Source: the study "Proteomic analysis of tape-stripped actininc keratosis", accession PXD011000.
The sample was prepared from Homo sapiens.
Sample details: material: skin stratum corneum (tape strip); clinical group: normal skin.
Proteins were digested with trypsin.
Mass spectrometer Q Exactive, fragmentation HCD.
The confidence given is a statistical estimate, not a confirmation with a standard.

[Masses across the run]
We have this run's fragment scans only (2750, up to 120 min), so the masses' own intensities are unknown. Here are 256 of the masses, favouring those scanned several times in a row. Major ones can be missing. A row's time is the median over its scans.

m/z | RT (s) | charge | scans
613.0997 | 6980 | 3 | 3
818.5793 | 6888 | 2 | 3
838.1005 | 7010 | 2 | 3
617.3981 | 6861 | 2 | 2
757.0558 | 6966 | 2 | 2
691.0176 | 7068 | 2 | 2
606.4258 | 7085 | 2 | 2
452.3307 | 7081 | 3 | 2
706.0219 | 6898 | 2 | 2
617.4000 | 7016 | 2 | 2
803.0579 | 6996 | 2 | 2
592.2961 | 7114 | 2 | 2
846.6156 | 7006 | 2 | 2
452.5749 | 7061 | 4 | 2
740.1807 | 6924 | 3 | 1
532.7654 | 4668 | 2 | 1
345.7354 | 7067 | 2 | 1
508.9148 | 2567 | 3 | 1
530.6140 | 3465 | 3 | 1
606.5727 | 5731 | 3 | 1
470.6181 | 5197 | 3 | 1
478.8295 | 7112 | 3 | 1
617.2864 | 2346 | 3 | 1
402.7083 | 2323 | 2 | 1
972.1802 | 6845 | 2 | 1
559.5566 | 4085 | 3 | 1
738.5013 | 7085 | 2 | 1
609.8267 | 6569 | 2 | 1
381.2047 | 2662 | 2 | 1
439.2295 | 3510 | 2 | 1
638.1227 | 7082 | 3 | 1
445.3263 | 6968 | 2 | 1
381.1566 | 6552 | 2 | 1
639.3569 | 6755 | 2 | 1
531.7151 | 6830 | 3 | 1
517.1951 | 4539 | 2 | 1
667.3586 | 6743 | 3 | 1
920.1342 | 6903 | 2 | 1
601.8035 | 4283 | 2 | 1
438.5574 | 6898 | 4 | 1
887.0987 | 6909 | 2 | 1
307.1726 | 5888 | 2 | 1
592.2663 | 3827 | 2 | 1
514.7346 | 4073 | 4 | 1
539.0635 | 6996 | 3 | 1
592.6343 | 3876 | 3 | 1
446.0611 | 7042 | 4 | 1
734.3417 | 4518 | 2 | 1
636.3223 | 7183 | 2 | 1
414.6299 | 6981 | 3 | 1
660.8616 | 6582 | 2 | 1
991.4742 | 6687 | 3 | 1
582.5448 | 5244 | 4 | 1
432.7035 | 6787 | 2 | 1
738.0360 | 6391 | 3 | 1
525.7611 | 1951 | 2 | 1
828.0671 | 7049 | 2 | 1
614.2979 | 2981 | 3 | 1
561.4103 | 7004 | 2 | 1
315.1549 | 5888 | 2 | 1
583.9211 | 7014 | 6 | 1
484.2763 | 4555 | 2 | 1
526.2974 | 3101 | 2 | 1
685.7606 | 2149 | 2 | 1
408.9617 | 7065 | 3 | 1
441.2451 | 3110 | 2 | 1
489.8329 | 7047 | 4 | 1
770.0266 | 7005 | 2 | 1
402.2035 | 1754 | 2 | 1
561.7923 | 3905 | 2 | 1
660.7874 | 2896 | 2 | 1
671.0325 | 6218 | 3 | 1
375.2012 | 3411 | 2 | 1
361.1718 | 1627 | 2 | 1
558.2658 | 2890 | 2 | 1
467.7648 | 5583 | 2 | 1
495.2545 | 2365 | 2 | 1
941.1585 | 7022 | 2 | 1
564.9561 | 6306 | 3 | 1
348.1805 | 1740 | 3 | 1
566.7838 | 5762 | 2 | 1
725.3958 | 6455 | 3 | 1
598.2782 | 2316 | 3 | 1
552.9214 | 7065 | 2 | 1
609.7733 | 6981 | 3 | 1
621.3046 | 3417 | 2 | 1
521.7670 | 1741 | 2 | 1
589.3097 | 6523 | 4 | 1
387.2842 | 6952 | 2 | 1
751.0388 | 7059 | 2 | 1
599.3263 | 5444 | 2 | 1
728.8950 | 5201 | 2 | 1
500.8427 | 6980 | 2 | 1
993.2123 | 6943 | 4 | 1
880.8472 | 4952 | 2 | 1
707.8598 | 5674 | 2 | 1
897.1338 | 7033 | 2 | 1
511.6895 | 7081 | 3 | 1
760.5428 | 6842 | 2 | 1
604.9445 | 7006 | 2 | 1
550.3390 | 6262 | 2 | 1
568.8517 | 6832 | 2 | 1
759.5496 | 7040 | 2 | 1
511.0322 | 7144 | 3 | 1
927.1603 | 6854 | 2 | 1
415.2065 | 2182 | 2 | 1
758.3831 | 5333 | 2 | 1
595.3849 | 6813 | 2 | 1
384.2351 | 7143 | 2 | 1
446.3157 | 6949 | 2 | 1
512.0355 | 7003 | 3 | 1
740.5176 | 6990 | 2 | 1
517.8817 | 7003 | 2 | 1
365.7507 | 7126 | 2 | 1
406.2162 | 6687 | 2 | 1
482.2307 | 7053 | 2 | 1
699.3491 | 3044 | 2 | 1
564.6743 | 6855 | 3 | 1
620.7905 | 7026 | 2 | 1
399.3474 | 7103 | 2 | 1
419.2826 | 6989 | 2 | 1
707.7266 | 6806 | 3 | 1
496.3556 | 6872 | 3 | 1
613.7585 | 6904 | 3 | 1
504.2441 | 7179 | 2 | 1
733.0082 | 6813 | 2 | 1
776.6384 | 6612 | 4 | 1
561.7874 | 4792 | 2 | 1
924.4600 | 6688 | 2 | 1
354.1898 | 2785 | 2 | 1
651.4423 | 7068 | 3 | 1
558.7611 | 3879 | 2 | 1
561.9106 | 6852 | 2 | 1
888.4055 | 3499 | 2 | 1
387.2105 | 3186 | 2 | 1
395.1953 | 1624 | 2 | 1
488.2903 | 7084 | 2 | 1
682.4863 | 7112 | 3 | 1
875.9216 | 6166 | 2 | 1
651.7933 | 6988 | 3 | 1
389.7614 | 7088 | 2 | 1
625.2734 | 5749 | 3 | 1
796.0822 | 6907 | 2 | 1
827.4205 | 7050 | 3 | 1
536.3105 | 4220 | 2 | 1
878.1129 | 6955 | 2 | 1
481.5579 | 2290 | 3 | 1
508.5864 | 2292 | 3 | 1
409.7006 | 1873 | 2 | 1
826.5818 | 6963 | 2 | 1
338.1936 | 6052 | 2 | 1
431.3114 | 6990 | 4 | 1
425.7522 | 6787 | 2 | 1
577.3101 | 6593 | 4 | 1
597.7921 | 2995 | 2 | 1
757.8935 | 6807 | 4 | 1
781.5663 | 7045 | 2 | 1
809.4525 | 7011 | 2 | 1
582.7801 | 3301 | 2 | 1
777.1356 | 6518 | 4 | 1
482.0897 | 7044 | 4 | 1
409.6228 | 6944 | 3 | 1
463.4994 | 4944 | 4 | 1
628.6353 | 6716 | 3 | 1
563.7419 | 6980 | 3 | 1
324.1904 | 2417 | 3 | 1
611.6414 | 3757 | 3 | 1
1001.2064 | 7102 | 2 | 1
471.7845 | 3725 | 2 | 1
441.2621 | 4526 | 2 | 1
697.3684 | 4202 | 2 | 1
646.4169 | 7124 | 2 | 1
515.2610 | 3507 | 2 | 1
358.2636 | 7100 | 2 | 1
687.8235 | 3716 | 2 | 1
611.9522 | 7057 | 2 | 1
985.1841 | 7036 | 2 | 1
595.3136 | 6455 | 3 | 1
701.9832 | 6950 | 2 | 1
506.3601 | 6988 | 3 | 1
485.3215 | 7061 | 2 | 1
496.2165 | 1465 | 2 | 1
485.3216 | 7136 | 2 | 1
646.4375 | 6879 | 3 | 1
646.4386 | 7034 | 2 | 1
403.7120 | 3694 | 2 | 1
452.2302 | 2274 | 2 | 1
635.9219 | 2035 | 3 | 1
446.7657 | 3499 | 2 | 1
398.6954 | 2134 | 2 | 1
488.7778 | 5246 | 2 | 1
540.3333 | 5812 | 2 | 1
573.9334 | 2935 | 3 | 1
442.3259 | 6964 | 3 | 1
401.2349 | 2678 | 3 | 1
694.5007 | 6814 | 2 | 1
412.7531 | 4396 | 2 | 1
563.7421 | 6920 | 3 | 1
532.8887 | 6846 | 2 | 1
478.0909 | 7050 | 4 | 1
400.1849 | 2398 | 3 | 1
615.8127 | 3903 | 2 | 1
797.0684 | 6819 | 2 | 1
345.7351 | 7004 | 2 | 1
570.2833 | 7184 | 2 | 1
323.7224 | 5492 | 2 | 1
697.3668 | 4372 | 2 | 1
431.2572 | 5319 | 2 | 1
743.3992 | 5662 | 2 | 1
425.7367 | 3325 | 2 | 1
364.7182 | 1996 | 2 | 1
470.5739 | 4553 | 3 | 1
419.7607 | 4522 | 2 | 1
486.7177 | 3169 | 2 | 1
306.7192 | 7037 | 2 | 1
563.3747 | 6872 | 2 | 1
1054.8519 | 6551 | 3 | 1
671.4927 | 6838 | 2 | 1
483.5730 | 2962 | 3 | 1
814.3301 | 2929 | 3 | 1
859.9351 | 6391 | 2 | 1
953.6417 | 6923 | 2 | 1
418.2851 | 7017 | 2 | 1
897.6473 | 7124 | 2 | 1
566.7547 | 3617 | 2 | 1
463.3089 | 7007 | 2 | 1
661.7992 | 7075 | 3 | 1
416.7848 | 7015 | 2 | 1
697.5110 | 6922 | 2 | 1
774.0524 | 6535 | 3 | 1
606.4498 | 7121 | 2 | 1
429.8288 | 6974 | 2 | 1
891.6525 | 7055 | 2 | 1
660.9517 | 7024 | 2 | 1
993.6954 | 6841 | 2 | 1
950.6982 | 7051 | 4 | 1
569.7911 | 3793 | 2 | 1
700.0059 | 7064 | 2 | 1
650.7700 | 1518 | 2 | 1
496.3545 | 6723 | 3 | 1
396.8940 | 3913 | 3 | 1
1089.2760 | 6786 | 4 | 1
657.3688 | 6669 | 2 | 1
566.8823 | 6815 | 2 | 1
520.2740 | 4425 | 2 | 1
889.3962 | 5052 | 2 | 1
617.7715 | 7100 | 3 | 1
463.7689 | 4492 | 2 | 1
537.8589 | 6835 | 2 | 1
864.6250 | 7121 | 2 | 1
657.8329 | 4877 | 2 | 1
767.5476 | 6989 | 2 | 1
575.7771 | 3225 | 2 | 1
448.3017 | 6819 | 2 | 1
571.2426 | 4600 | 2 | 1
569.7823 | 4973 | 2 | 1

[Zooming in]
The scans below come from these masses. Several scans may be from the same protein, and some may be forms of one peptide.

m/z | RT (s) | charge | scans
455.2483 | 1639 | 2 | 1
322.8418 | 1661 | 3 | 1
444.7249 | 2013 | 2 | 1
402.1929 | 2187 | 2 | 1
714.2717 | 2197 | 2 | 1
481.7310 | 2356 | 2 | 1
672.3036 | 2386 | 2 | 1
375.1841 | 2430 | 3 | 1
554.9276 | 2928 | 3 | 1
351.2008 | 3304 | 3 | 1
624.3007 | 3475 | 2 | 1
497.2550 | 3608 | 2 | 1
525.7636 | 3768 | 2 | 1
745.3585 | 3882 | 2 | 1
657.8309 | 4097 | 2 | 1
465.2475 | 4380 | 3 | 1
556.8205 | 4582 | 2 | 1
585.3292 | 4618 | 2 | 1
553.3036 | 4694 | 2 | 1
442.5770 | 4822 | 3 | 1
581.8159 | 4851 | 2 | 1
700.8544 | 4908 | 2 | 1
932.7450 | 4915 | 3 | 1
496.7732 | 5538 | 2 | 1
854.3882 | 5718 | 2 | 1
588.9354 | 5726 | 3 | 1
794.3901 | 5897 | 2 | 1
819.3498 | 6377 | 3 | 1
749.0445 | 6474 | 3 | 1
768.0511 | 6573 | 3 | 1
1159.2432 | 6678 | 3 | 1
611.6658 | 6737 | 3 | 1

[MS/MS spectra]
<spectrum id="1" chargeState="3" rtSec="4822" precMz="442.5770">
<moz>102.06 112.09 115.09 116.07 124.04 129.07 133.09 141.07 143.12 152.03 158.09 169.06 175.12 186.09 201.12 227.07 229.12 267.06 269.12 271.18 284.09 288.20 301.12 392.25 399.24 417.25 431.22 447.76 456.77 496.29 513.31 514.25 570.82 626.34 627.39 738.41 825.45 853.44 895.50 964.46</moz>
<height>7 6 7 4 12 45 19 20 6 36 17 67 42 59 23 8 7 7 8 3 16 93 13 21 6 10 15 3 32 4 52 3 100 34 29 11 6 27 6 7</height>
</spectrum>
Assignments: 102.06 is Imm-E | 112.09 is Imm-R-NH3 | 158.09 is a2+ | 169.06 is b2-NH3+ | 175.12 is y1+ | 186.09 is b2+ | 201.12 is int DL-CO | 229.12 is int DL | 271.18 is y2-NH3+ | 284.09 is b3-NH3+ | 288.20 is y2+ | 301.12 is b3+ | 392.25 is y6++ | 399.24 is y3-H2O+ | 417.25 is y3+ | 447.76 is y7-H2O++ | 456.77 is y7++ | 496.29 is int LERP | 513.31 is y8++ | 570.82 is y9++ | 626.34 is y10-NH3++ | 627.39 is y5+ | 895.50 is y7-NH3+
Putative peptide: GQDLERPLELR (prob. 0.99)
From: Desmoglein-1 (DSG1, Q02413)

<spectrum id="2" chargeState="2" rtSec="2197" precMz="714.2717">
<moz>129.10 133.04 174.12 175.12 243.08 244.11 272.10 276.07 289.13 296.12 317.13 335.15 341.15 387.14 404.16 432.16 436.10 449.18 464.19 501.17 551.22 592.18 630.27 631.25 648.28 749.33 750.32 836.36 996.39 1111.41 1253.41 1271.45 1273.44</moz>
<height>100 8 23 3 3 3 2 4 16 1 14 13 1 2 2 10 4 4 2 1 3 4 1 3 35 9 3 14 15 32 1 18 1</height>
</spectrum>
Assignments: 129.10 is a1+ | 133.04 is Imm-C(cam) | 175.12 is y1+ | 276.07 is int C[+57.0215]D | 289.13 is a2+ | 317.13 is b2+ | 335.15 is y2+ | 404.16 is a3+ | 432.16 is b3+ | 436.10 is int C[+57.0215]DC[+57.0215] | 464.19 is y3+ | 551.22 is y4+ | 592.18 is b4+ | 630.27 is y5-H2O+ | 631.25 is y5-NH3+ | 648.28 is y5+ | 749.33 is y6+ | 836.36 is y7+ | 996.39 is y8+ | 1111.41 is y9+ | 1271.45 is y10+
Putative peptide: [+57.0215]-VC[+57.0215]DC[+57.0215]STPSEC[+57.0215]R (prob. 0.85)
From: Desmocollin-1 (DSC1, Q08554)

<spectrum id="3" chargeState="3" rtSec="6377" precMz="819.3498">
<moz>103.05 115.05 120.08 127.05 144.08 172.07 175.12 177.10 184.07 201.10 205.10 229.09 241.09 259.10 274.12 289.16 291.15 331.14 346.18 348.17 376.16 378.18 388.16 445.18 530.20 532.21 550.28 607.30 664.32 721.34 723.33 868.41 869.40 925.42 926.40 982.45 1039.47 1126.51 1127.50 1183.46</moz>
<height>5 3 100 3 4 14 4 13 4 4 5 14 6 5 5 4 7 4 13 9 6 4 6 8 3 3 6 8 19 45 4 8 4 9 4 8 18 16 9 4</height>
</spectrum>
Assignments: 115.05 is b1+ | 120.08 is Imm-F | 144.08 is a2+ | 172.07 is b2+ | 175.12 is y1+ | 177.10 is int GF-CO | 201.10 is a3+ | 205.10 is int GF | 229.09 is b3+ | 259.10 is int GGGS | 289.16 is y3+ | 346.18 is y4+ | 348.17 is a4+ | 376.16 is b4+ | 550.28 is y6+ | 607.30 is y7+ | 664.32 is y8+ | 721.34 is y9+ | 868.41 is y10+ | 925.42 is y11+ | 982.45 is y12+ | 1039.47 is y13+ | 1126.51 is y14+
Putative peptide: [+57.0215]-GGGFGGGSSFGGGSGFSGGGFGGGGFGGGR (prob. 0.80)
From: Keratin, type II cytoskeletal 2 epidermal (KRT2, P35908) (or a close relative), if the peptide is right

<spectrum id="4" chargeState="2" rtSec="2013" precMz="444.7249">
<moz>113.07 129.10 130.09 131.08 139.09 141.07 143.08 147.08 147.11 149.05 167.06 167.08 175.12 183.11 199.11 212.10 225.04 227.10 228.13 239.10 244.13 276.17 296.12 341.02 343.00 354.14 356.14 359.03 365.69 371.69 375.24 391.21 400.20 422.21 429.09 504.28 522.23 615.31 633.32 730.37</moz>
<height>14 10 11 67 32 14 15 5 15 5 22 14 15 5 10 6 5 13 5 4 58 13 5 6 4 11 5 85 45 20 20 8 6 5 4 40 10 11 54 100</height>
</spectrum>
Assignments: 131.08 is a1+ | 175.12 is y1+ | 199.11 is int PE-CO | 227.10 is int PE | 228.13 is a2+ | 244.13 is y4-NH3++ | 276.17 is y2+ | 356.14 is int PEE | 365.69 is y6++ | 375.24 is y3+ | 504.28 is y4+ | 615.31 is y5-H2O+ | 633.32 is y5+ | 730.37 is y6+
Putative peptide: [+57.0215]-TPEEVTR (prob. 0.90)
From: Arginase-1 (ARG1, P05089)

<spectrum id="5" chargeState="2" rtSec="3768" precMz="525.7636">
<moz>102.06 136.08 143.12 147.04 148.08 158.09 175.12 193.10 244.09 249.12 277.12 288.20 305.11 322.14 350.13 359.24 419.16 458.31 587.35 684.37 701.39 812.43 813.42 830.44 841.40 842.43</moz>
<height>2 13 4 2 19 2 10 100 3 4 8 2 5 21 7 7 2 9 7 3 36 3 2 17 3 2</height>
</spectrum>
Assignments: 102.06 is Imm-E | 136.08 is Imm-Y | 158.09 is y1-NH3+ | 175.12 is y1+ | 193.10 is a1+ | 244.09 is int EN | 288.20 is y2+ | 322.14 is a2+ | 350.13 is b2+ | 359.24 is y3+ | 458.31 is y4+ | 587.35 is y5+ | 684.37 is y6-NH3+ | 701.39 is y6+ | 812.43 is y7-H2O+ | 813.42 is y7-NH3+ | 830.44 is y7+
Putative peptide: [+57.0215]-YENEVALR (prob. 0.80)
From: Keratin, type I cytoskeletal 10 (KRT10, P13645) (or a close relative), if the peptide is right

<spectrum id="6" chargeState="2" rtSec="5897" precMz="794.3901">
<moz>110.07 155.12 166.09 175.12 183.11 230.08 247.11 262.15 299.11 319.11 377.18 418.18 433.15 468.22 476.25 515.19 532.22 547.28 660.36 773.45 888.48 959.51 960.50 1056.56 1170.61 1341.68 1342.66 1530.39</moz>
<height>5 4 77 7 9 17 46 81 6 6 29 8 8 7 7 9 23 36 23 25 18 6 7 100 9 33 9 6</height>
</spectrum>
Assignments: 175.12 is y1+ | 183.11 is b2-CH4SO+ | 247.11 is b2+ | 262.15 is y2+ | 319.11 is int M[+15.9949]GN | 377.18 is y3+ | 418.18 is b4+ | 433.15 is int M[+15.9949]GNN | 468.22 is b5-CH4SO+ | 476.25 is y4+ | 515.19 is b5-NH3+ | 532.22 is b5+ | 547.28 is y5+ | 660.36 is y6+ | 773.45 is y7+ | 888.48 is y8+ | 959.51 is y9+ | 1056.56 is y10+ | 1170.61 is y11+ | 1341.68 is y13+
Putative peptide: VM[+15.9949]GNNPADLLAVDSR (prob. 0.99)
From: Desmoglein-1 (DSG1, Q02413)

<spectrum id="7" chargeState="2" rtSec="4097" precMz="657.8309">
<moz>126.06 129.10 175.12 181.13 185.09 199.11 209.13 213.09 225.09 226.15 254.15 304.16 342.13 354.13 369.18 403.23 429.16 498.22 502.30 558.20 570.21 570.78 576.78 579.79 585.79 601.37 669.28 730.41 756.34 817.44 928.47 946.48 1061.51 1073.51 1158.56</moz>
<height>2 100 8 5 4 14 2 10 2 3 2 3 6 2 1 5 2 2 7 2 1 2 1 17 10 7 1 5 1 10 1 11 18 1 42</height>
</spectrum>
Assignments: 129.10 is a1+ | 175.12 is y1+ | 185.09 is int PD-CO | 213.09 is int PD | 226.15 is a2+ | 254.15 is b2+ | 304.16 is y2+ | 342.13 is int PDE | 369.18 is b3+ | 403.23 is y3+ | 429.16 is int PDES | 498.22 is b4+ | 502.30 is y4+ | 558.20 is int PDESE | 570.78 is y10-H2O++ | 579.79 is y10++ | 601.37 is y5+ | 730.41 is y6+ | 817.44 is y7+ | 928.47 is y8-H2O+ | 946.48 is y8+ | 1061.51 is y9+ | 1158.56 is y10+
Putative peptide: [+57.0215]-VPDESEVVVER (prob. 0.85)
From: Protein-glutamine gamma-glutamyltransferase E (TGM3, Q08188)

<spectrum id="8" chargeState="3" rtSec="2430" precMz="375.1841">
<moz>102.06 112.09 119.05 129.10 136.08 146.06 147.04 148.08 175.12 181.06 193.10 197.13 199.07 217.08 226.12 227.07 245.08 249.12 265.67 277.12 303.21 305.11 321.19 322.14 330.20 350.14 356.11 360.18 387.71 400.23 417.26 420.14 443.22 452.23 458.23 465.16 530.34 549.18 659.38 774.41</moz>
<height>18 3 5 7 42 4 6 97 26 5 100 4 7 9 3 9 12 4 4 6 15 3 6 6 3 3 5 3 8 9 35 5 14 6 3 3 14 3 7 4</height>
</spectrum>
Assignments: 102.06 is Imm-E | 112.09 is Imm-R-NH3 | 136.08 is Imm-Y | 175.12 is y1+ | 193.10 is a1+ | 217.08 is int ED-CO | 227.07 is int ED-H2O | 245.08 is int ED | 265.67 is y4++ | 303.21 is y2+ | 321.19 is y5-H2O++ | 322.14 is a2+ | 330.20 is y5++ | 350.14 is b2+ | 387.71 is y6++ | 400.23 is y3-NH3+ | 417.26 is y3+ | 443.22 is y7-H2O++ | 452.23 is y7++ | 465.16 is b3+ | 530.34 is y4+ | 659.38 is y5+ | 774.41 is y6+
Putative peptide: [+57.0215]-YEDEINKR (prob. 0.85)
From: Keratin, type II cytoskeletal 2 epidermal (KRT2, P35908) (or a close relative)

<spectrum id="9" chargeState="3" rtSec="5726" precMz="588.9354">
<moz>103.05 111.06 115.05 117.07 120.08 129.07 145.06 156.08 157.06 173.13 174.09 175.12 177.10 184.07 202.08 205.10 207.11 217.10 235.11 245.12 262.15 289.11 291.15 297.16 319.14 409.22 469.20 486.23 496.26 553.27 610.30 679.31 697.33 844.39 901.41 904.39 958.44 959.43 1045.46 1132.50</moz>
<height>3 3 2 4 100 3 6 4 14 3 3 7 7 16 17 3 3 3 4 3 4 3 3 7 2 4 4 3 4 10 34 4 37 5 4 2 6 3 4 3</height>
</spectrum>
Assignments: 115.05 is b1+ | 117.07 is int SG-CO | 120.08 is Imm-F | 145.06 is int SG | 174.09 is a2+ | 175.12 is y1+ | 177.10 is int GF-CO | 184.07 is b2-H2O+ | 202.08 is b2+ | 205.10 is int GF | 207.11 is int FS-CO | 217.10 is int FS-H2O | 235.11 is int FS | 245.12 is y2-NH3+ | 262.15 is y2+ | 289.11 is int SSGG | 297.16 is b3-H2O+ | 319.14 is int GGGF | 409.22 is y3+ | 486.23 is b6+ | 496.26 is y4+ | 553.27 is y5+ | 610.30 is y6+ | 679.31 is y7-H2O+ | 697.33 is y7+ | 844.39 is y8+ | 901.41 is y9+ | 958.44 is y10+ | 1045.46 is y11+ | 1132.50 is y12+
Putative peptide: [+57.0215]-GSLGGGFSSGGFSGGSFSR (prob. 0.80)
From: Keratin, type I cytoskeletal 10 (KRT10, P13645) (or a close relative), if the peptide is right

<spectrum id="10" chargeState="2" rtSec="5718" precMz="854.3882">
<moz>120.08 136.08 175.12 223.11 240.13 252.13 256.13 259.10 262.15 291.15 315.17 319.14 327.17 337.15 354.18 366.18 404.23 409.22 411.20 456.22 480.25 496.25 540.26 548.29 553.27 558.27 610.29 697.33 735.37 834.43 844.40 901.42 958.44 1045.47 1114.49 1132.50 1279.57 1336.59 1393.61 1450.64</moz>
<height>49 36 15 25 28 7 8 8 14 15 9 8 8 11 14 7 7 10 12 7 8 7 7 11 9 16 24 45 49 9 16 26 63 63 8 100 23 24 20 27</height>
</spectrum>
Assignments: 120.08 is Imm-F | 175.12 is y1+ | 240.13 is b3-H2O+ | 262.15 is y2+ | 315.17 is b4+ | 319.14 is int GGGF | 354.18 is b5-H2O+ | 409.22 is y3+ | 411.20 is b6-H2O+ | 496.25 is y4+ | 553.27 is y5+ | 558.27 is b7-H2O+ | 610.29 is y6+ | 697.33 is y7+ | 844.40 is y8+ | 901.42 is y9+ | 958.44 is y10+ | 1045.47 is y11+ | 1114.49 is y12-H2O+ | 1132.50 is y12+ | 1279.57 is y13+ | 1336.59 is y14+ | 1393.61 is y15+ | 1450.64 is y16+
Putative peptide: GSLGGGFSSGGFSGGSFSR (prob. 0.99)
From: Keratin, type I cytoskeletal 10 (KRT10, P13645) (or a close relative)

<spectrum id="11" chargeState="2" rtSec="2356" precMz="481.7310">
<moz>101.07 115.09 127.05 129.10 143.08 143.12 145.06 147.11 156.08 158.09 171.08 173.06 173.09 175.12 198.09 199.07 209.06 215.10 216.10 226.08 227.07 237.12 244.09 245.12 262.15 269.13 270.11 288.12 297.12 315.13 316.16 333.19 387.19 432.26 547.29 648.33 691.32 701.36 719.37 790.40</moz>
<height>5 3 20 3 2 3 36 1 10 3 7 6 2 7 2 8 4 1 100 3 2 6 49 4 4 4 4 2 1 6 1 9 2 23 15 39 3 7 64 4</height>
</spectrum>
Assignments: 115.09 is int AA-CO | 143.08 is int AA | 145.06 is a1+ | 158.09 is y1-NH3+ | 173.06 is b1+ | 173.09 is int AT | 175.12 is y1+ | 215.10 is int DV | 216.10 is a2+ | 226.08 is b2-H2O+ | 244.09 is b2+ | 245.12 is y2-NH3+ | 262.15 is y2+ | 270.11 is int ATD-H2O | 288.12 is int ATD | 297.12 is b3-H2O+ | 315.13 is b3+ | 316.16 is y3-NH3+ | 333.19 is y3+ | 387.19 is y8-NH3++ | 432.26 is y4+ | 547.29 is y5+ | 648.33 is y6+ | 701.36 is y7-H2O+ | 719.37 is y7+ | 790.40 is y8+
Putative peptide: [+57.0215]-DAATDVASR (prob. 0.70) / D[+57.0215]AATDVASR (prob. 0.20)
From: Protein-glutamine gamma-glutamyltransferase E (TGM3, Q08188)

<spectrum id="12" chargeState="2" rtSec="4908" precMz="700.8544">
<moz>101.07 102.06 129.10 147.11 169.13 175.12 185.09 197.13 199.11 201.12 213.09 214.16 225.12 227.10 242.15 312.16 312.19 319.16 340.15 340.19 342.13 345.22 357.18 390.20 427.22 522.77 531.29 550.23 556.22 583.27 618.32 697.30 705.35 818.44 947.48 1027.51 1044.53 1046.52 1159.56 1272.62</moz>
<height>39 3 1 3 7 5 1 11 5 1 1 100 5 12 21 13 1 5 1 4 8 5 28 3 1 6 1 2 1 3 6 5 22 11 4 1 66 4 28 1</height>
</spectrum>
Assignments: 101.07 is a1+ | 102.06 is Imm-E | 175.12 is y1+ | 185.09 is int DP-CO | 199.11 is int PE-CO | 201.12 is int IS | 213.09 is int DP | 214.16 is a2+ | 227.10 is int PE | 242.15 is b2+ | 340.19 is int PEI | 342.13 is int DPE | 345.22 is y3+ | 357.18 is b3+ | 427.22 is int PEIS | 522.77 is y10++ | 531.29 is y5+ | 583.27 is b5+ | 618.32 is y6+ | 705.35 is y7+ | 818.44 is y8+ | 947.48 is y9+ | 1027.51 is y10-NH3+ | 1044.53 is y10+ | 1159.56 is y11+
Putative peptide: [+57.0215]-ALDPEISSGEGLR (prob. 0.65)
From: Desmocollin-1 (DSC1, Q08554), if the peptide is right

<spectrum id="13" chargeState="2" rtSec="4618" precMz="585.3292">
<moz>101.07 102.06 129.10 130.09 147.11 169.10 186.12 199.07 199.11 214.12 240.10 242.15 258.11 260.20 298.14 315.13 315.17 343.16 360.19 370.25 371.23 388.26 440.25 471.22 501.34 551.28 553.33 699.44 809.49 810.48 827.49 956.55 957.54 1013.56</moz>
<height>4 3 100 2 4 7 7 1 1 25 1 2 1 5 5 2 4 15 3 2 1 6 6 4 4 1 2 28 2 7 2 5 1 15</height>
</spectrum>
Assignments: 101.07 is Imm-Q | 102.06 is Imm-E | 129.10 is a1+ | 130.09 is y1-NH3+ | 147.11 is y1+ | 186.12 is a2+ | 199.11 is int PT | 214.12 is b2+ | 240.10 is int EQ-H2O | 242.15 is int LQ | 258.11 is int EQ | 260.20 is y2+ | 315.13 is int GEQ | 315.17 is a3+ | 343.16 is b3+ | 370.25 is y3-H2O+ | 371.23 is y3-NH3+ | 388.26 is y3+ | 440.25 is int QPTL | 471.22 is b4+ | 501.34 is y4+ | 553.33 is int PTLQL | 699.44 is y6+ | 809.49 is y7-H2O+ | 810.48 is y7-NH3+ | 827.49 is y7+ | 956.55 is y8+ | 1013.56 is y9+
Putative peptide: [+57.0215]-VGEQPTLQLK (prob. 0.85)
From: Interleukin-36 gamma (IL36G, Q9NZH8)

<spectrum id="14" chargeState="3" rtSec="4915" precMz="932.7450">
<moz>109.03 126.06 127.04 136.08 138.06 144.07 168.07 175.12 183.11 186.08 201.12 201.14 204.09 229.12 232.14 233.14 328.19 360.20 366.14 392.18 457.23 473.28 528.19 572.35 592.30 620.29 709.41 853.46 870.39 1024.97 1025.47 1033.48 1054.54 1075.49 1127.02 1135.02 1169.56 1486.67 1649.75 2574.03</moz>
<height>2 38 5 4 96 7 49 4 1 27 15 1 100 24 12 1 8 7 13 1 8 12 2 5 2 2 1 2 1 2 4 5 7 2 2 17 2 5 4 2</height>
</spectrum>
Assignments: 136.08 is Imm-Y | 138.06 is oxonium HexNAc fragment | 144.07 is oxonium HexNAc fragment | 168.07 is oxonium HexNAc-2H2O | 175.12 is y1+ | 186.08 is oxonium HexNAc-H2O | 201.12 is a2+ | 204.09 is oxonium HexNAc | 229.12 is b2+ | 232.14 is y2+ | 328.19 is b3+ | 360.20 is y3+ | 366.14 is oxonium HexHexNAc | 392.18 is int VEY | 457.23 is b4+ | 473.28 is y4+ | 528.19 is oxonium Hex2HexNAc | 572.35 is y5+ | 592.30 is a5+ | 620.29 is b5+ | 709.41 is y6+ | 853.46 is y8+ | 1033.48 is Y0++ | 1054.54 is y10+ | 1135.02 is Y1++
Putative peptide: DIVEYYNDSNGSHVLQGR + an N-glycan of composition HexNAc2Hex2 (+730.264 Da) (site open) (prob. 0.90)
From: Zinc-alpha-2-glycoprotein (AZGP1, P25311)

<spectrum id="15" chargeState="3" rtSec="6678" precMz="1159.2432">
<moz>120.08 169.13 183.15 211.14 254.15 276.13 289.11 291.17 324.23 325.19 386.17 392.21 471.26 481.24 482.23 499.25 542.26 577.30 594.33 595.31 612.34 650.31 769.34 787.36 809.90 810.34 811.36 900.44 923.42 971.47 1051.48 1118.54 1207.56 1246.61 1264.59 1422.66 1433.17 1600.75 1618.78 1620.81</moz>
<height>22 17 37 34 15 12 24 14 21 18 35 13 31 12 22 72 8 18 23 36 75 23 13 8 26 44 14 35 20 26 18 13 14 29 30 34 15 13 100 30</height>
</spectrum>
Assignments: 120.08 is Imm-F | 183.15 is int PI-CO | 211.14 is int PI | 254.15 is int PVG | 276.13 is int FQ | 289.11 is b3+ | 291.17 is y3+ | 324.23 is int PII | 325.19 is int NPI | 386.17 is b4+ | 392.21 is y4+ | 481.24 is b5-H2O+ | 482.23 is b5-NH3+ | 499.25 is b5+ | 542.26 is int PSQSAA | 594.33 is b6-H2O+ | 595.31 is b6-NH3+ | 612.34 is b6+ | 650.31 is y8+ | 809.90 is y18++ | 810.34 is y9+ | 923.42 is y10+ | 1051.48 is y11+ | 1118.54 is y24++ | 1207.56 is y13+ | 1264.59 is y14+ | 1422.66 is y16+ | 1618.78 is y18+
Putative peptide: SSNPIIPSQSAASSAIAFQPVGTGGVQLC[+57.0215]GGGSTGSK (prob. 0.90)
From: Corneodesmosin (CDSN, Q15517)

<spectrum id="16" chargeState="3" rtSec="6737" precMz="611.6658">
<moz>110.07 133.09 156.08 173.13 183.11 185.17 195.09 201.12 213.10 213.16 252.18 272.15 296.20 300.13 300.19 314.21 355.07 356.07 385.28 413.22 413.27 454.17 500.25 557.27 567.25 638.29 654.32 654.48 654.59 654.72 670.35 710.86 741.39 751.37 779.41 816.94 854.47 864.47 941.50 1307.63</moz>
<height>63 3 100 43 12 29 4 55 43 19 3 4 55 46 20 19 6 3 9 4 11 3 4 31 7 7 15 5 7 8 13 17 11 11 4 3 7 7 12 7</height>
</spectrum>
Assignments: 110.07 is Imm-H | 156.08 is y1+ | 173.13 is a2+ | 183.11 is b2-H2O+ | 185.17 is int LV-CO | 195.09 is y2-H2O+ | 201.12 is b2+ | 213.10 is y2+ | 213.16 is int LV | 296.20 is b3-H2O+ | 300.13 is y3+ | 300.19 is int SLV | 314.21 is b3+ | 385.28 is a4+ | 413.22 is y4+ | 413.27 is b4+ | 500.25 is y5+ | 557.27 is y6+ | 654.32 is y14++ | 670.35 is y7+ | 710.86 is y15++ | 741.39 is y8+ | 816.94 is y17++ | 854.47 is y9+ | 941.50 is y10+ | 1307.63 is y14+
Putative peptide: ISLVLGGDHSLAIGSISGH (prob. 0.99)
From: Arginase-1 (ARG1, P05089)

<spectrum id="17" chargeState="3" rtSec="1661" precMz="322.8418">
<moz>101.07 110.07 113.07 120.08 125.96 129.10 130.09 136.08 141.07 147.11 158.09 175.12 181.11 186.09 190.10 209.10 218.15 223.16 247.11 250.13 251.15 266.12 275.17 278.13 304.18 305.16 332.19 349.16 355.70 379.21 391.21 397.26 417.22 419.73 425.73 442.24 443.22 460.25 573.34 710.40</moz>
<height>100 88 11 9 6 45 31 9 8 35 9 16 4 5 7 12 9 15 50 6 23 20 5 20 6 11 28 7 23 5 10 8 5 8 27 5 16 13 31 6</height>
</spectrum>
Assignments: 101.07 is a1+ | 110.07 is Imm-H | 129.10 is y1-H2O+ | 130.09 is y1-NH3+ | 147.11 is y1+ | 158.09 is a2+ | 181.11 is int AH-CO | 186.09 is b2+ | 209.10 is int AH | 218.15 is y2+ | 223.16 is int HL-CO | 251.15 is int HL | 266.12 is int GAH | 275.17 is y3+ | 332.19 is y4+ | 355.70 is y7++ | 379.21 is int HLQ | 419.73 is y9++ | 443.22 is y5-NH3+ | 460.25 is y5+ | 573.34 is y6+ | 710.40 is y7+
Putative peptide: [+57.0215]-AGAHLQGGAK (prob. 0.90)
From: Glyceraldehyde-3-phosphate dehydrogenase (GAPDH, P04406)

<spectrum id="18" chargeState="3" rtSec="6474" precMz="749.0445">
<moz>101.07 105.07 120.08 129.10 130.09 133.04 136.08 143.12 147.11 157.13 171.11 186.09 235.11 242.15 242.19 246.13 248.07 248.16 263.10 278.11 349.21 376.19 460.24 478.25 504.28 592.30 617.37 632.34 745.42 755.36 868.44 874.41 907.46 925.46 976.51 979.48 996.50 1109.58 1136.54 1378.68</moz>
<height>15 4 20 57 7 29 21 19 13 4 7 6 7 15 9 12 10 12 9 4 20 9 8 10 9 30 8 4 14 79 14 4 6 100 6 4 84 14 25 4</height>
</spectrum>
Assignments: 101.07 is Imm-Q | 120.08 is Imm-F | 129.10 is y1-H2O+ | 130.09 is y1-NH3+ | 133.04 is Imm-C(cam) | 136.08 is Imm-Y | 143.12 is int GI-CO | 147.11 is y1+ | 171.11 is int GI | 186.09 is int QG | 235.11 is int DF-CO | 242.15 is int LQ | 242.19 is b2+ | 248.07 is int SC[+57.0215] | 248.16 is y2+ | 263.10 is int DF | 278.11 is int YN | 349.21 is y3+ | 376.19 is int DFL | 460.24 is y4-H2O+ | 478.25 is y4+ | 504.28 is b4+ | 592.30 is y5+ | 617.37 is b5+ | 745.42 is b6+ | 755.36 is y6+ | 868.44 is y7+ | 907.46 is y8-H2O+ | 925.46 is y8+ | 976.51 is b9+ | 979.48 is y9-NH3+ | 996.50 is y9+ | 1109.58 is y10+ | 1136.54 is b10+
Putative peptide: IKDFLQGSSC[+57.0215]IAGIYNETTK (prob. 0.99)
From: Desmoplakin (DSP, P15924)

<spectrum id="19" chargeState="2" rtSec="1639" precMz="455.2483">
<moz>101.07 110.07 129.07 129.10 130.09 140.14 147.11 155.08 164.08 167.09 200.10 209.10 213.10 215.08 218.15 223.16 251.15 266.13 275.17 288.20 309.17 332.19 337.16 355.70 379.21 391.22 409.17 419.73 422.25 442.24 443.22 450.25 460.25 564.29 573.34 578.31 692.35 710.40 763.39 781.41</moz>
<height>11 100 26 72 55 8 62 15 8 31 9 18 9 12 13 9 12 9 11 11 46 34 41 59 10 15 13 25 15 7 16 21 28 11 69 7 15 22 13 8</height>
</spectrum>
Compared with scan 17, this peptide measures about 57.02 Da lighter. The peaks in common include scan 17's y2+, y3+, y4+, y5+, y6+, y7+, y7++ and y9++. Shifted by that mass: that scan's b2+ to 129.07.
Assignments: 101.07 is a2+ | 110.07 is Imm-H | 129.07 is b2+ | 129.10 is y1-H2O+ | 130.09 is y1-NH3+ | 147.11 is y1+ | 200.10 is b3+ | 209.10 is int AH | 218.15 is y2+ | 223.16 is int HL-CO | 251.15 is int HL | 266.13 is int GAH | 275.17 is y3+ | 309.17 is a4+ | 332.19 is y4+ | 337.16 is b4+ | 355.70 is y7++ | 379.21 is int HLQ | 391.22 is y8++ | 419.73 is y9++ | 422.25 is a5+ | 443.22 is y5-NH3+ | 450.25 is b5+ | 460.25 is y5+ | 573.34 is y6+ | 578.31 is b6+ | 692.35 is b8+ | 710.40 is y7+ | 763.39 is b9+
Putative peptide: AGAHLQGGAK (prob. 0.99)
From: Glyceraldehyde-3-phosphate dehydrogenase (GAPDH, P04406)

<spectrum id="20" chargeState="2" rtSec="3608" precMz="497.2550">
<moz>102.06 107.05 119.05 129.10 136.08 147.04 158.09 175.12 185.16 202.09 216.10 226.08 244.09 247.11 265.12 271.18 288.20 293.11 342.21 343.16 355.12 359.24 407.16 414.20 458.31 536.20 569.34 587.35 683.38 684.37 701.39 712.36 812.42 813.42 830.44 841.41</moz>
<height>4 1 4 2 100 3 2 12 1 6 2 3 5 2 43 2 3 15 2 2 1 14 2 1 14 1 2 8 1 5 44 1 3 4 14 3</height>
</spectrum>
Assignments: 102.06 is Imm-E | 136.08 is Imm-Y | 158.09 is y1-NH3+ | 175.12 is y1+ | 216.10 is int EN-CO | 226.08 is int EN-H2O | 244.09 is int EN | 265.12 is a2+ | 271.18 is y2-NH3+ | 288.20 is y2+ | 293.11 is b2+ | 342.21 is y3-NH3+ | 343.16 is int NEV | 359.24 is y3+ | 407.16 is b3+ | 414.20 is int NEVA | 458.31 is y4+ | 536.20 is b4+ | 569.34 is y5-H2O+ | 587.35 is y5+ | 683.38 is y6-H2O+ | 684.37 is y6-NH3+ | 701.39 is y6+ | 812.42 is y7-H2O+ | 813.42 is y7-NH3+ | 830.44 is y7+
Putative peptide: YENEVALR (prob. 0.99)
From: Keratin, type I cytoskeletal 10 (KRT10, P13645) (or a close relative)

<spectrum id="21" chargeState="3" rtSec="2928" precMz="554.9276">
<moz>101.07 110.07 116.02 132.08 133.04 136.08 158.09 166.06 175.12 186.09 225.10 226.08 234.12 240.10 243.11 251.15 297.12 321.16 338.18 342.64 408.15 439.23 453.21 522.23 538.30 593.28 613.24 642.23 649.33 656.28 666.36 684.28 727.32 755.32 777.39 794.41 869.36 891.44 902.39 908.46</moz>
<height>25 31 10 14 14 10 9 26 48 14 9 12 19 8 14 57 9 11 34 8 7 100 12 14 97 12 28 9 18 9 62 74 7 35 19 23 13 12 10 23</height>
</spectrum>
Assignments: 101.07 is Imm-Q | 110.07 is Imm-H | 133.04 is Imm-C(cam) | 136.08 is Imm-Y | 158.09 is y1-NH3+ | 175.12 is y1+ | 186.09 is int AN | 225.10 is int HS | 243.11 is int NQ | 251.15 is b2+ | 321.16 is y2-NH3+ | 338.18 is b3+ | 342.64 is b6++ | 439.23 is y3+ | 453.21 is b4+ | 538.30 is y4+ | 613.24 is b5+ | 649.33 is y5-NH3+ | 666.36 is y5+ | 684.28 is b6+ | 727.32 is a7+ | 755.32 is b7+ | 777.39 is y6-NH3+ | 794.41 is y6+ | 869.36 is b8+ | 891.44 is y7-NH3+ | 908.46 is y7+
Putative peptide: IHSDC[+57.0215]AANQQVTYR (prob. 0.99)
From: Desmoglein-1 (DSG1, Q02413)

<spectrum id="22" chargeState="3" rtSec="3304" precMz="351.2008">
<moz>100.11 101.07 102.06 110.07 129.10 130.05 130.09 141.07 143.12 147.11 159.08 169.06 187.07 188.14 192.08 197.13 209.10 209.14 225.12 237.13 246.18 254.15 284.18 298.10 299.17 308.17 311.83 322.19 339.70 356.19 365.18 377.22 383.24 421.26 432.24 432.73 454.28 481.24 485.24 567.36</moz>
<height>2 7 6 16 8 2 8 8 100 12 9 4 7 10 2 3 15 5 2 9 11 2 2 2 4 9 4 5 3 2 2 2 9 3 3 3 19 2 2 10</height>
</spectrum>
Assignments: 101.07 is Imm-Q | 102.06 is Imm-E | 110.07 is Imm-H | 129.10 is y1-H2O+ | 130.09 is y1-NH3+ | 143.12 is a1+ | 147.11 is y1+ | 159.08 is int GE-CO | 169.06 is int GE-H2O | 187.07 is int GE | 209.10 is int AH | 209.14 is int HV-CO | 237.13 is int HV | 246.18 is y2+ | 284.18 is y5++ | 299.17 is b2+ | 308.17 is int AHV | 322.19 is int IAH | 339.70 is y6-H2O++ | 356.19 is b3+ | 377.22 is y7++ | 383.24 is y3+ | 421.26 is int IAHV | 432.24 is y8-H2O++ | 432.73 is y8-NH3++ | 454.28 is y4+ | 485.24 is b4+ | 567.36 is y5+
Putative peptide: [+57.0215]-LQGEIAHVK (prob. 0.75)
From: Keratin, type II cytoskeletal 2 epidermal (KRT2, P35908) (or a close relative), if the peptide is right

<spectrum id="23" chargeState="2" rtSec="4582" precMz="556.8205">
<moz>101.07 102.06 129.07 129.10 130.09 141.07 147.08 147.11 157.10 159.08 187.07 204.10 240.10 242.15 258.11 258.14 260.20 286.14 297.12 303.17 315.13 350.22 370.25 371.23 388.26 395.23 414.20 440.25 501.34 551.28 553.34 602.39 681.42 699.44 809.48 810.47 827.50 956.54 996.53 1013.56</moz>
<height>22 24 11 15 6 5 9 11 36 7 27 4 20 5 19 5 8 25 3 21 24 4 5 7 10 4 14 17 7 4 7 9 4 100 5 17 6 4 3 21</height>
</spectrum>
Relative to scan 13, this peptide measures about 57.02 Da lighter. Shared peaks include scan 13's y1+, y2+, y3+, y4+, y6+, y7+, y8+ and y9+. Shifted by that mass: scan 13's b2+ to 157.10, b3+ to 286.14, b4+ to 414.20.
Assignments: 101.07 is Imm-Q | 102.06 is Imm-E | 129.10 is a2+ | 130.09 is y1-NH3+ | 147.11 is y1+ | 157.10 is b2+ | 159.08 is int GE-CO | 187.07 is int GE | 240.10 is int EQ-H2O | 242.15 is int LQ | 258.11 is int EQ | 258.14 is a3+ | 260.20 is y2+ | 286.14 is b3+ | 297.12 is int GEQ-H2O | 315.13 is int GEQ | 350.22 is y6++ | 370.25 is y3-H2O+ | 371.23 is y3-NH3+ | 388.26 is y3+ | 414.20 is b4+ | 440.25 is int QPTL | 501.34 is y4+ | 553.34 is int PTLQL | 602.39 is y5+ | 681.42 is y6-H2O+ | 699.44 is y6+ | 809.48 is y7-H2O+ | 810.47 is y7-NH3+ | 827.50 is y7+ | 956.54 is y8+ | 996.53 is y9-NH3+ | 1013.56 is y9+
Putative peptide: VGEQPTLQLK (prob. 0.99)
From: Interleukin-36 gamma (IL36G, Q9NZH8)

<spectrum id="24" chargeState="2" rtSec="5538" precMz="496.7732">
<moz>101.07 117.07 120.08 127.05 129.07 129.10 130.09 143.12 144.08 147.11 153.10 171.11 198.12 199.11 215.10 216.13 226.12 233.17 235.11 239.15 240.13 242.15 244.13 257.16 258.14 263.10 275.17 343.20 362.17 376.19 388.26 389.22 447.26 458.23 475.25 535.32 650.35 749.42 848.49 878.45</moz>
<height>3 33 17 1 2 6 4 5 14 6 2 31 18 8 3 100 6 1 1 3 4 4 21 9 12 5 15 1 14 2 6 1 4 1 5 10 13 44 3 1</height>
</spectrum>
Assignments: 101.07 is Imm-Q | 117.07 is a1+ | 120.08 is Imm-F | 129.10 is y1-H2O+ | 130.09 is y1-NH3+ | 147.11 is y1+ | 215.10 is int VD | 216.13 is a2+ | 226.12 is b2-H2O+ | 235.11 is int DF-CO | 242.15 is int IQ | 244.13 is b2+ | 257.16 is y2-H2O+ | 258.14 is y2-NH3+ | 263.10 is int DF | 275.17 is y2+ | 343.20 is b3+ | 362.17 is int VDF | 376.19 is int DFI | 388.26 is y3+ | 389.22 is int FIQ | 458.23 is b4+ | 475.25 is int VDFI | 535.32 is y4+ | 650.35 is y5+ | 749.42 is y6+ | 848.49 is y7+
Putative peptide: [+57.0215]-SVVDFIQK (prob. 0.85)
From: Carboxypeptidase A4 (CPA4, Q9UI42)

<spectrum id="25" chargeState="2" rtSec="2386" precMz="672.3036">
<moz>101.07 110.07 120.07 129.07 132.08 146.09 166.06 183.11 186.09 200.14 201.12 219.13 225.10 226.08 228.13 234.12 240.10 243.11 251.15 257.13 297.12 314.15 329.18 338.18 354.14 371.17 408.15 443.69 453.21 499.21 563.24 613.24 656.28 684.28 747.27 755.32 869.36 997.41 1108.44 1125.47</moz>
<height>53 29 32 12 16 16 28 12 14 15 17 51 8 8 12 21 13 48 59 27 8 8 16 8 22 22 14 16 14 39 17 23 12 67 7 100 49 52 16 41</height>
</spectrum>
Relative to scan 21, the neutral mass is about 319.17 Da lighter. Shared peaks include that scan's b2+, b3+, b4+, b5+, b6+, b7+ and b8+. Shifted by that mass: scan 21's y3+ to 120.07 (y1+ here), y4+ to 219.13 (y2+ here).
Assignments: 101.07 is Imm-Q | 110.07 is Imm-H | 120.07 is y1+ | 186.09 is int AN | 200.14 is int QV-CO | 201.12 is y2-H2O+ | 219.13 is y2+ | 225.10 is int HS | 228.13 is int QV | 243.11 is int NQ | 251.15 is b2+ | 257.13 is int QQ | 314.15 is int ANQ | 329.18 is y3-H2O+ | 338.18 is b3+ | 371.17 is int NQQ | 453.21 is b4+ | 499.21 is b9++ | 563.24 is b10++ | 613.24 is b5+ | 656.28 is a6+ | 684.28 is b6+ | 755.32 is b7+ | 869.36 is b8+ | 997.41 is b9+ | 1108.44 is b10-NH3+ | 1125.47 is b10+
Putative peptide: IHSDC[+57.0215]AANQQVT (prob. 0.99)
From: Desmoglein-1 (DSG1, Q02413)

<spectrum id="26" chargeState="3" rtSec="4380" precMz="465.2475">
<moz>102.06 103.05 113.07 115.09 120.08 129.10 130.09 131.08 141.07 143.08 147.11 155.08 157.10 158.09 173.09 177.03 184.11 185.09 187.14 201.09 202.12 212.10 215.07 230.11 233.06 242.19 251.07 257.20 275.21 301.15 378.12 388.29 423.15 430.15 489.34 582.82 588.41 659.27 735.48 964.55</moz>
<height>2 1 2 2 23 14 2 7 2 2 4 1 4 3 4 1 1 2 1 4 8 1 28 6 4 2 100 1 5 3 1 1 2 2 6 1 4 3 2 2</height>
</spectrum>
Assignments: 102.06 is Imm-E | 120.08 is Imm-F | 129.10 is y1-H2O+ | 130.09 is y1-NH3+ | 131.08 is a1+ | 147.11 is y1+ | 202.12 is a2+ | 212.10 is b2-H2O+ | 230.11 is b2+ | 257.20 is y2-H2O+ | 275.21 is y2+ | 301.15 is b3+ | 388.29 is y3+ | 489.34 is y4+ | 582.82 is y10++ | 588.41 is y5+ | 659.27 is b6+ | 735.48 is y6+ | 964.55 is y8+
Putative peptide: [+57.0215]-TAAENDFVTLKK (prob. 0.70)
From: Keratin, type II cytoskeletal 2 epidermal (KRT2, P35908) (or a close relative), if the peptide is right

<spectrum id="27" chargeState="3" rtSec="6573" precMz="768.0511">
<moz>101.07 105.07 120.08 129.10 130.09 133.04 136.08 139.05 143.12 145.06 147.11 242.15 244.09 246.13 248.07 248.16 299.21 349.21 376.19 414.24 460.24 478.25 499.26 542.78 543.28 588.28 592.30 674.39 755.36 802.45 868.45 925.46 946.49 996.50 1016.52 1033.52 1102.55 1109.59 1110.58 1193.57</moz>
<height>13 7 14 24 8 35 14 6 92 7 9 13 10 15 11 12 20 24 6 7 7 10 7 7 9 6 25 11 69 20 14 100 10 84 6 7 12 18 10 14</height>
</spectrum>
Against scan 18, this peptide measures about 57.02 Da heavier. Shared peaks include that scan's y3+, y4+, y5+, y6+, y7+, y8+, y9+ and y10+. Moved by the same mass: that scan's b2+ to 299.21, b5+ to 674.39, b6+ to 802.45, b9+ to 1033.52, b10+ to 1193.57.
Assignments: 101.07 is Imm-Q | 120.08 is Imm-F | 129.10 is y1-H2O+ | 130.09 is y1-NH3+ | 133.04 is Imm-C(cam) | 136.08 is Imm-Y | 143.12 is a1+ | 145.06 is int GS | 147.11 is y1+ | 242.15 is int LQ | 244.09 is int NE | 248.07 is int SC[+57.0215] | 248.16 is y2+ | 299.21 is b2+ | 349.21 is y3+ | 376.19 is int DFL | 414.24 is b3+ | 460.24 is y4-H2O+ | 478.25 is y4+ | 588.28 is b10-H2O++ | 592.30 is y5+ | 674.39 is b5+ | 755.36 is y6+ | 802.45 is b6+ | 868.45 is y7+ | 925.46 is y8+ | 946.49 is b8+ | 996.50 is y9+ | 1016.52 is b9-NH3+ | 1033.52 is b9+ | 1109.59 is y10+ | 1193.57 is b10+
Putative peptide: [+57.0215]-IKDFLQGSSC[+57.0215]IAGIYNETTK (prob. 0.60) / IK[+57.0215]DFLQGSSC[+57.0215]IAGIYNETTK (prob. 0.10)
From: Desmoplakin (DSP, P15924), if the peptide is right

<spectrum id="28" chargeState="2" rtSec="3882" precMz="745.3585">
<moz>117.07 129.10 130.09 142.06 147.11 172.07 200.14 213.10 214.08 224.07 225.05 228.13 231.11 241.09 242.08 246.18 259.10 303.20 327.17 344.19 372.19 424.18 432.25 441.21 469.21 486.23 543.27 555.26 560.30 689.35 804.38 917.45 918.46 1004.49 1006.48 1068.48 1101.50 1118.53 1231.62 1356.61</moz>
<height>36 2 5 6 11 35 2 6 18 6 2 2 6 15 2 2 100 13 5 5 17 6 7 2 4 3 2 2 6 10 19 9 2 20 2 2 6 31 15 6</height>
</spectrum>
Assignments: 117.07 is a1+ | 129.10 is y1-H2O+ | 130.09 is y1-NH3+ | 147.11 is y1+ | 200.14 is int NL-CO | 228.13 is int NL | 231.11 is a2+ | 241.09 is b2-H2O+ | 242.08 is b2-NH3+ | 246.18 is y2+ | 259.10 is b2+ | 303.20 is y3+ | 344.19 is a3+ | 372.19 is b3+ | 432.25 is y4+ | 469.21 is b4-NH3+ | 486.23 is b4+ | 543.27 is y5-NH3+ | 555.26 is b5-H2O+ | 560.30 is y5+ | 689.35 is y6+ | 804.38 is y7+ | 917.45 is y8+ | 1004.49 is y9+ | 1101.50 is y10-NH3+ | 1118.53 is y10+ | 1231.62 is y11+
Putative peptide: [+57.0215]-SNLNSLDEQEGVK (prob. 0.65)
From: Gamma-glutamylcyclotransferase (GGCT, O75223), if the peptide is right

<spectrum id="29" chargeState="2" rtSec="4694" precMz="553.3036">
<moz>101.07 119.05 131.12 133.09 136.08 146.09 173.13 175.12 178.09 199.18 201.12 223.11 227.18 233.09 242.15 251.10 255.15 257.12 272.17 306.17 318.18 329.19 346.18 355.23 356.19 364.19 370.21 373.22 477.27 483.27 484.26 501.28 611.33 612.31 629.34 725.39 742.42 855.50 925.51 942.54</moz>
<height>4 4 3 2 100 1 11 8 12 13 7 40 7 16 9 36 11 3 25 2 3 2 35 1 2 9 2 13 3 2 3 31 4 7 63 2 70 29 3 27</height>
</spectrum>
Assignments: 101.07 is Imm-Q | 136.08 is Imm-Y | 173.13 is int SI-CO | 175.12 is y1+ | 199.18 is int IL-CO | 201.12 is int SI | 223.11 is a2+ | 227.18 is int IL | 233.09 is b2-H2O+ | 242.15 is int LQ | 251.10 is b2+ | 255.15 is y2-NH3+ | 257.12 is int QQ | 272.17 is y2+ | 306.17 is y5-H2O++ | 346.18 is b3-H2O+ | 355.23 is int ILQ | 356.19 is y3-NH3+ | 364.19 is b3+ | 370.21 is int LQQ | 373.22 is y3+ | 477.27 is b4+ | 483.27 is y4-H2O+ | 501.28 is y4+ | 611.33 is y5-H2O+ | 612.31 is y5-NH3+ | 629.34 is y5+ | 725.39 is y6-NH3+ | 742.42 is y6+ | 855.50 is y7+ | 925.51 is y8-NH3+ | 942.54 is y8+
Putative peptide: YSILQQTPR (prob. 0.99)
From: Desmocollin-3 (DSC3, Q14574)

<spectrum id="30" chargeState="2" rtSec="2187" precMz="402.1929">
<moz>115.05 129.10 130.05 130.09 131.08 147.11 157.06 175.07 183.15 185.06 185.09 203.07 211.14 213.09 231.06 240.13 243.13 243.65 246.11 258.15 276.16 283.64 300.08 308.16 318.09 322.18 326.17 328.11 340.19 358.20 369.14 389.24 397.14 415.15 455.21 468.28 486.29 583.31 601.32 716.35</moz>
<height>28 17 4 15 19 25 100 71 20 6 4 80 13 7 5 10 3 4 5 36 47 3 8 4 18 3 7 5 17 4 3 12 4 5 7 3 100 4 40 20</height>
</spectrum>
Assignments: 129.10 is y1-H2O+ | 130.09 is y1-NH3+ | 147.11 is y1+ | 175.07 is a2+ | 183.15 is int PI-CO | 185.06 is b2-H2O+ | 185.09 is int DP-CO | 203.07 is b2+ | 211.14 is int PI | 213.09 is int DP | 231.06 is int DD | 243.13 is int IE | 243.65 is y4++ | 258.15 is y2-H2O+ | 276.16 is y2+ | 300.08 is b3-H2O+ | 318.09 is b3+ | 322.18 is int PIE-H2O | 326.17 is int DPI | 328.11 is int DDP | 340.19 is int PIE | 389.24 is y3+ | 397.14 is b4-H2O+ | 415.15 is b4+ | 455.21 is int DPIE | 468.28 is y4-H2O+ | 486.29 is y4+ | 583.31 is y5-H2O+ | 601.32 is y5+ | 716.35 is y6+
Putative peptide: SDDPIEK (prob. 0.99)
From: Suprabasin (SBSN, Q6UWP8)

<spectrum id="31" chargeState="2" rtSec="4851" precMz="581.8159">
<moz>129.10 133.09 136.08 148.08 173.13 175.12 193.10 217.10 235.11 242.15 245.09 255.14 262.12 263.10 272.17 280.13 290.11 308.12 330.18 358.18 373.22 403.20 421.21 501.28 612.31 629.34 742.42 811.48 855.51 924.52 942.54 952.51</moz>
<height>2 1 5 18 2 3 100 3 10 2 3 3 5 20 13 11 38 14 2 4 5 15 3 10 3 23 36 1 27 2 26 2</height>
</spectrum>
Against scan 29, the neutral mass is about 57.02 Da heavier. The peaks in common include scan 29's y1+, y2+, y3+, y4+, y5+, y6+, y7+ and y8+. Shifted by that mass: that scan's b2+ to 308.12, b3+ to 421.21.
Assignments: 136.08 is Imm-Y | 175.12 is y1+ | 193.10 is a1+ | 242.15 is int LQ | 255.14 is y2-NH3+ | 272.17 is y2+ | 280.13 is a2+ | 290.11 is b2-H2O+ | 308.12 is b2+ | 373.22 is y3+ | 403.20 is b3-H2O+ | 421.21 is b3+ | 501.28 is y4+ | 612.31 is y5-NH3+ | 629.34 is y5+ | 742.42 is y6+ | 855.51 is y7+ | 924.52 is y8-H2O+ | 942.54 is y8+
Putative peptide: [+57.0215]-YSILQQTPR (prob. 0.85)
From: Desmocollin-3 (DSC3, Q14574)

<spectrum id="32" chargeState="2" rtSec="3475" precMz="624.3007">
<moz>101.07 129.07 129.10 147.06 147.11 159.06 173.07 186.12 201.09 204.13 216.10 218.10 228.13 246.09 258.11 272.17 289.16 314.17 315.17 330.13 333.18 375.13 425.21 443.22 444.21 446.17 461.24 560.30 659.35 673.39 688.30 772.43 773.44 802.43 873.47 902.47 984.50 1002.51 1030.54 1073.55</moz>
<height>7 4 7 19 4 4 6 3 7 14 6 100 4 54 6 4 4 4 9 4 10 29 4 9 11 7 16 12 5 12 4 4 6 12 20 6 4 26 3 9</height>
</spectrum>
Assignments: 101.07 is Imm-Q | 129.10 is y1-H2O+ | 147.06 is a1+ | 147.11 is y1+ | 186.12 is y2-H2O+ | 201.09 is int AE | 204.13 is y2+ | 218.10 is a2+ | 228.13 is int VQ | 246.09 is b2+ | 258.11 is int QE | 314.17 is int AEL | 315.17 is y3-H2O+ | 330.13 is int EAE | 333.18 is y3+ | 375.13 is b3+ | 443.22 is y4-H2O+ | 444.21 is y4-NH3+ | 446.17 is b4+ | 461.24 is y4+ | 560.30 is y5+ | 673.39 is y6+ | 688.30 is b6+ | 802.43 is y7+ | 873.47 is y8+ | 984.50 is y9-H2O+ | 1002.51 is y9+ | 1073.55 is y10+
Putative peptide: [+43.0058]-MAEAELVQEGK (prob. 0.85)
From: Caspase-14 (CASP14, P31944)

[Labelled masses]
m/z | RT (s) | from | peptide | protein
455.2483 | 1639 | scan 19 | AGAHLQGGAK | GAPDH
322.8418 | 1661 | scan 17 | [+57.0215]-AGAHLQGGAK | GAPDH
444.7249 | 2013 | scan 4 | [+57.0215]-TPEEVTR | ARG1
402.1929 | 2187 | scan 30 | SDDPIEK | SBSN
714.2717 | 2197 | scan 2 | [+57.0215]-VC[+57.0215]DC[+57.0215]STPSEC[+57.0215]R | DSC1
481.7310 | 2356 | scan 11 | [+57.0215]-DAATDVASR (site uncertain) | TGM3
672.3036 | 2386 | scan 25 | IHSDC[+57.0215]AANQQVT | DSG1
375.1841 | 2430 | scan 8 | [+57.0215]-YEDEINKR | KRT2 (or a close relative)
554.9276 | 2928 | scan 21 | IHSDC[+57.0215]AANQQVTYR | DSG1
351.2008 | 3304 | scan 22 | [+57.0215]-LQGEIAHVK (uncertain) | KRT2 (or a close relative), if the peptide is right
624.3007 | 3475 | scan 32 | [+43.0058]-MAEAELVQEGK | CASP14
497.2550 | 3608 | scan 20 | YENEVALR | KRT10 (or a close relative)
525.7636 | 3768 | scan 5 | [+57.0215]-YENEVALR (uncertain) | KRT10 (or a close relative), if the peptide is right
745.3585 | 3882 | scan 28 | [+57.0215]-SNLNSLDEQEGVK (uncertain) | GGCT, if the peptide is right
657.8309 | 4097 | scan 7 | [+57.0215]-VPDESEVVVER | TGM3
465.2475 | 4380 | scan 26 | [+57.0215]-TAAENDFVTLKK (uncertain) | KRT2 (or a close relative), if the peptide is right
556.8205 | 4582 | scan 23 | VGEQPTLQLK | IL36G
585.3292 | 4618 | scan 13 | [+57.0215]-VGEQPTLQLK | IL36G
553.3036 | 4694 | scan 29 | YSILQQTPR | DSC3
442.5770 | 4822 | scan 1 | GQDLERPLELR | DSG1
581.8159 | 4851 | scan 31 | [+57.0215]-YSILQQTPR | DSC3
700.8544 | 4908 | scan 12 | [+57.0215]-ALDPEISSGEGLR (uncertain) | DSC1, if the peptide is right
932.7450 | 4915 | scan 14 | DIVEYYNDSNGSHVLQGR + an N-glycan of composition HexNAc2Hex2 (+730.264 Da) (site open) | AZGP1
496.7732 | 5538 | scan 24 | [+57.0215]-SVVDFIQK | CPA4
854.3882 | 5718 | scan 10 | GSLGGGFSSGGFSGGSFSR | KRT10 (or a close relative)
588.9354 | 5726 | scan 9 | [+57.0215]-GSLGGGFSSGGFSGGSFSR (uncertain) | KRT10 (or a close relative), if the peptide is right
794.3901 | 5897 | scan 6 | VM[+15.9949]GNNPADLLAVDSR | DSG1
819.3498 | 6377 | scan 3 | [+57.0215]-GGGFGGGSSFGGGSGFSGGGFGGGGFGGGR (uncertain) | KRT2 (or a close relative), if the peptide is right
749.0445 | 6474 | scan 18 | IKDFLQGSSC[+57.0215]IAGIYNETTK | DSP
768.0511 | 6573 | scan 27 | [+57.0215]-IKDFLQGSSC[+57.0215]IAGIYNETTK (uncertain) | DSP, if the peptide is right
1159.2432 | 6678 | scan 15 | SSNPIIPSQSAASSAIAFQPVGTGGVQLC[+57.0215]GGGSTGSK | CDSN
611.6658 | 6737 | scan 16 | ISLVLGGDHSLAIGSISGH | ARG1

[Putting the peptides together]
- Scans 1, 6, 21 and 25: 4 peptides of Desmoglein-1 (DSG1, Q02413). These scans cover residues 73-86, 134-144 and 424-438 of its 1049 residues.
- Scans 4 and 16: 2 peptides of Arginase-1 (ARG1, P05089). These scans cover residues 93-111 and 285-291 of its 322 residues.
- Scans 7 and 11: 2 peptides of Protein-glutamine gamma-glutamyltransferase E (TGM3, Q08188). These scans cover residues 202-210 and 578-588 of its 693 residues.
- Scans 10 and 20: 2 peptides of Keratin, type I cytoskeletal 10 (KRT10, P13645). These scans cover residues 41-59 and 238-245 of its 584 residues. Scans 5 and 9 may belong here too.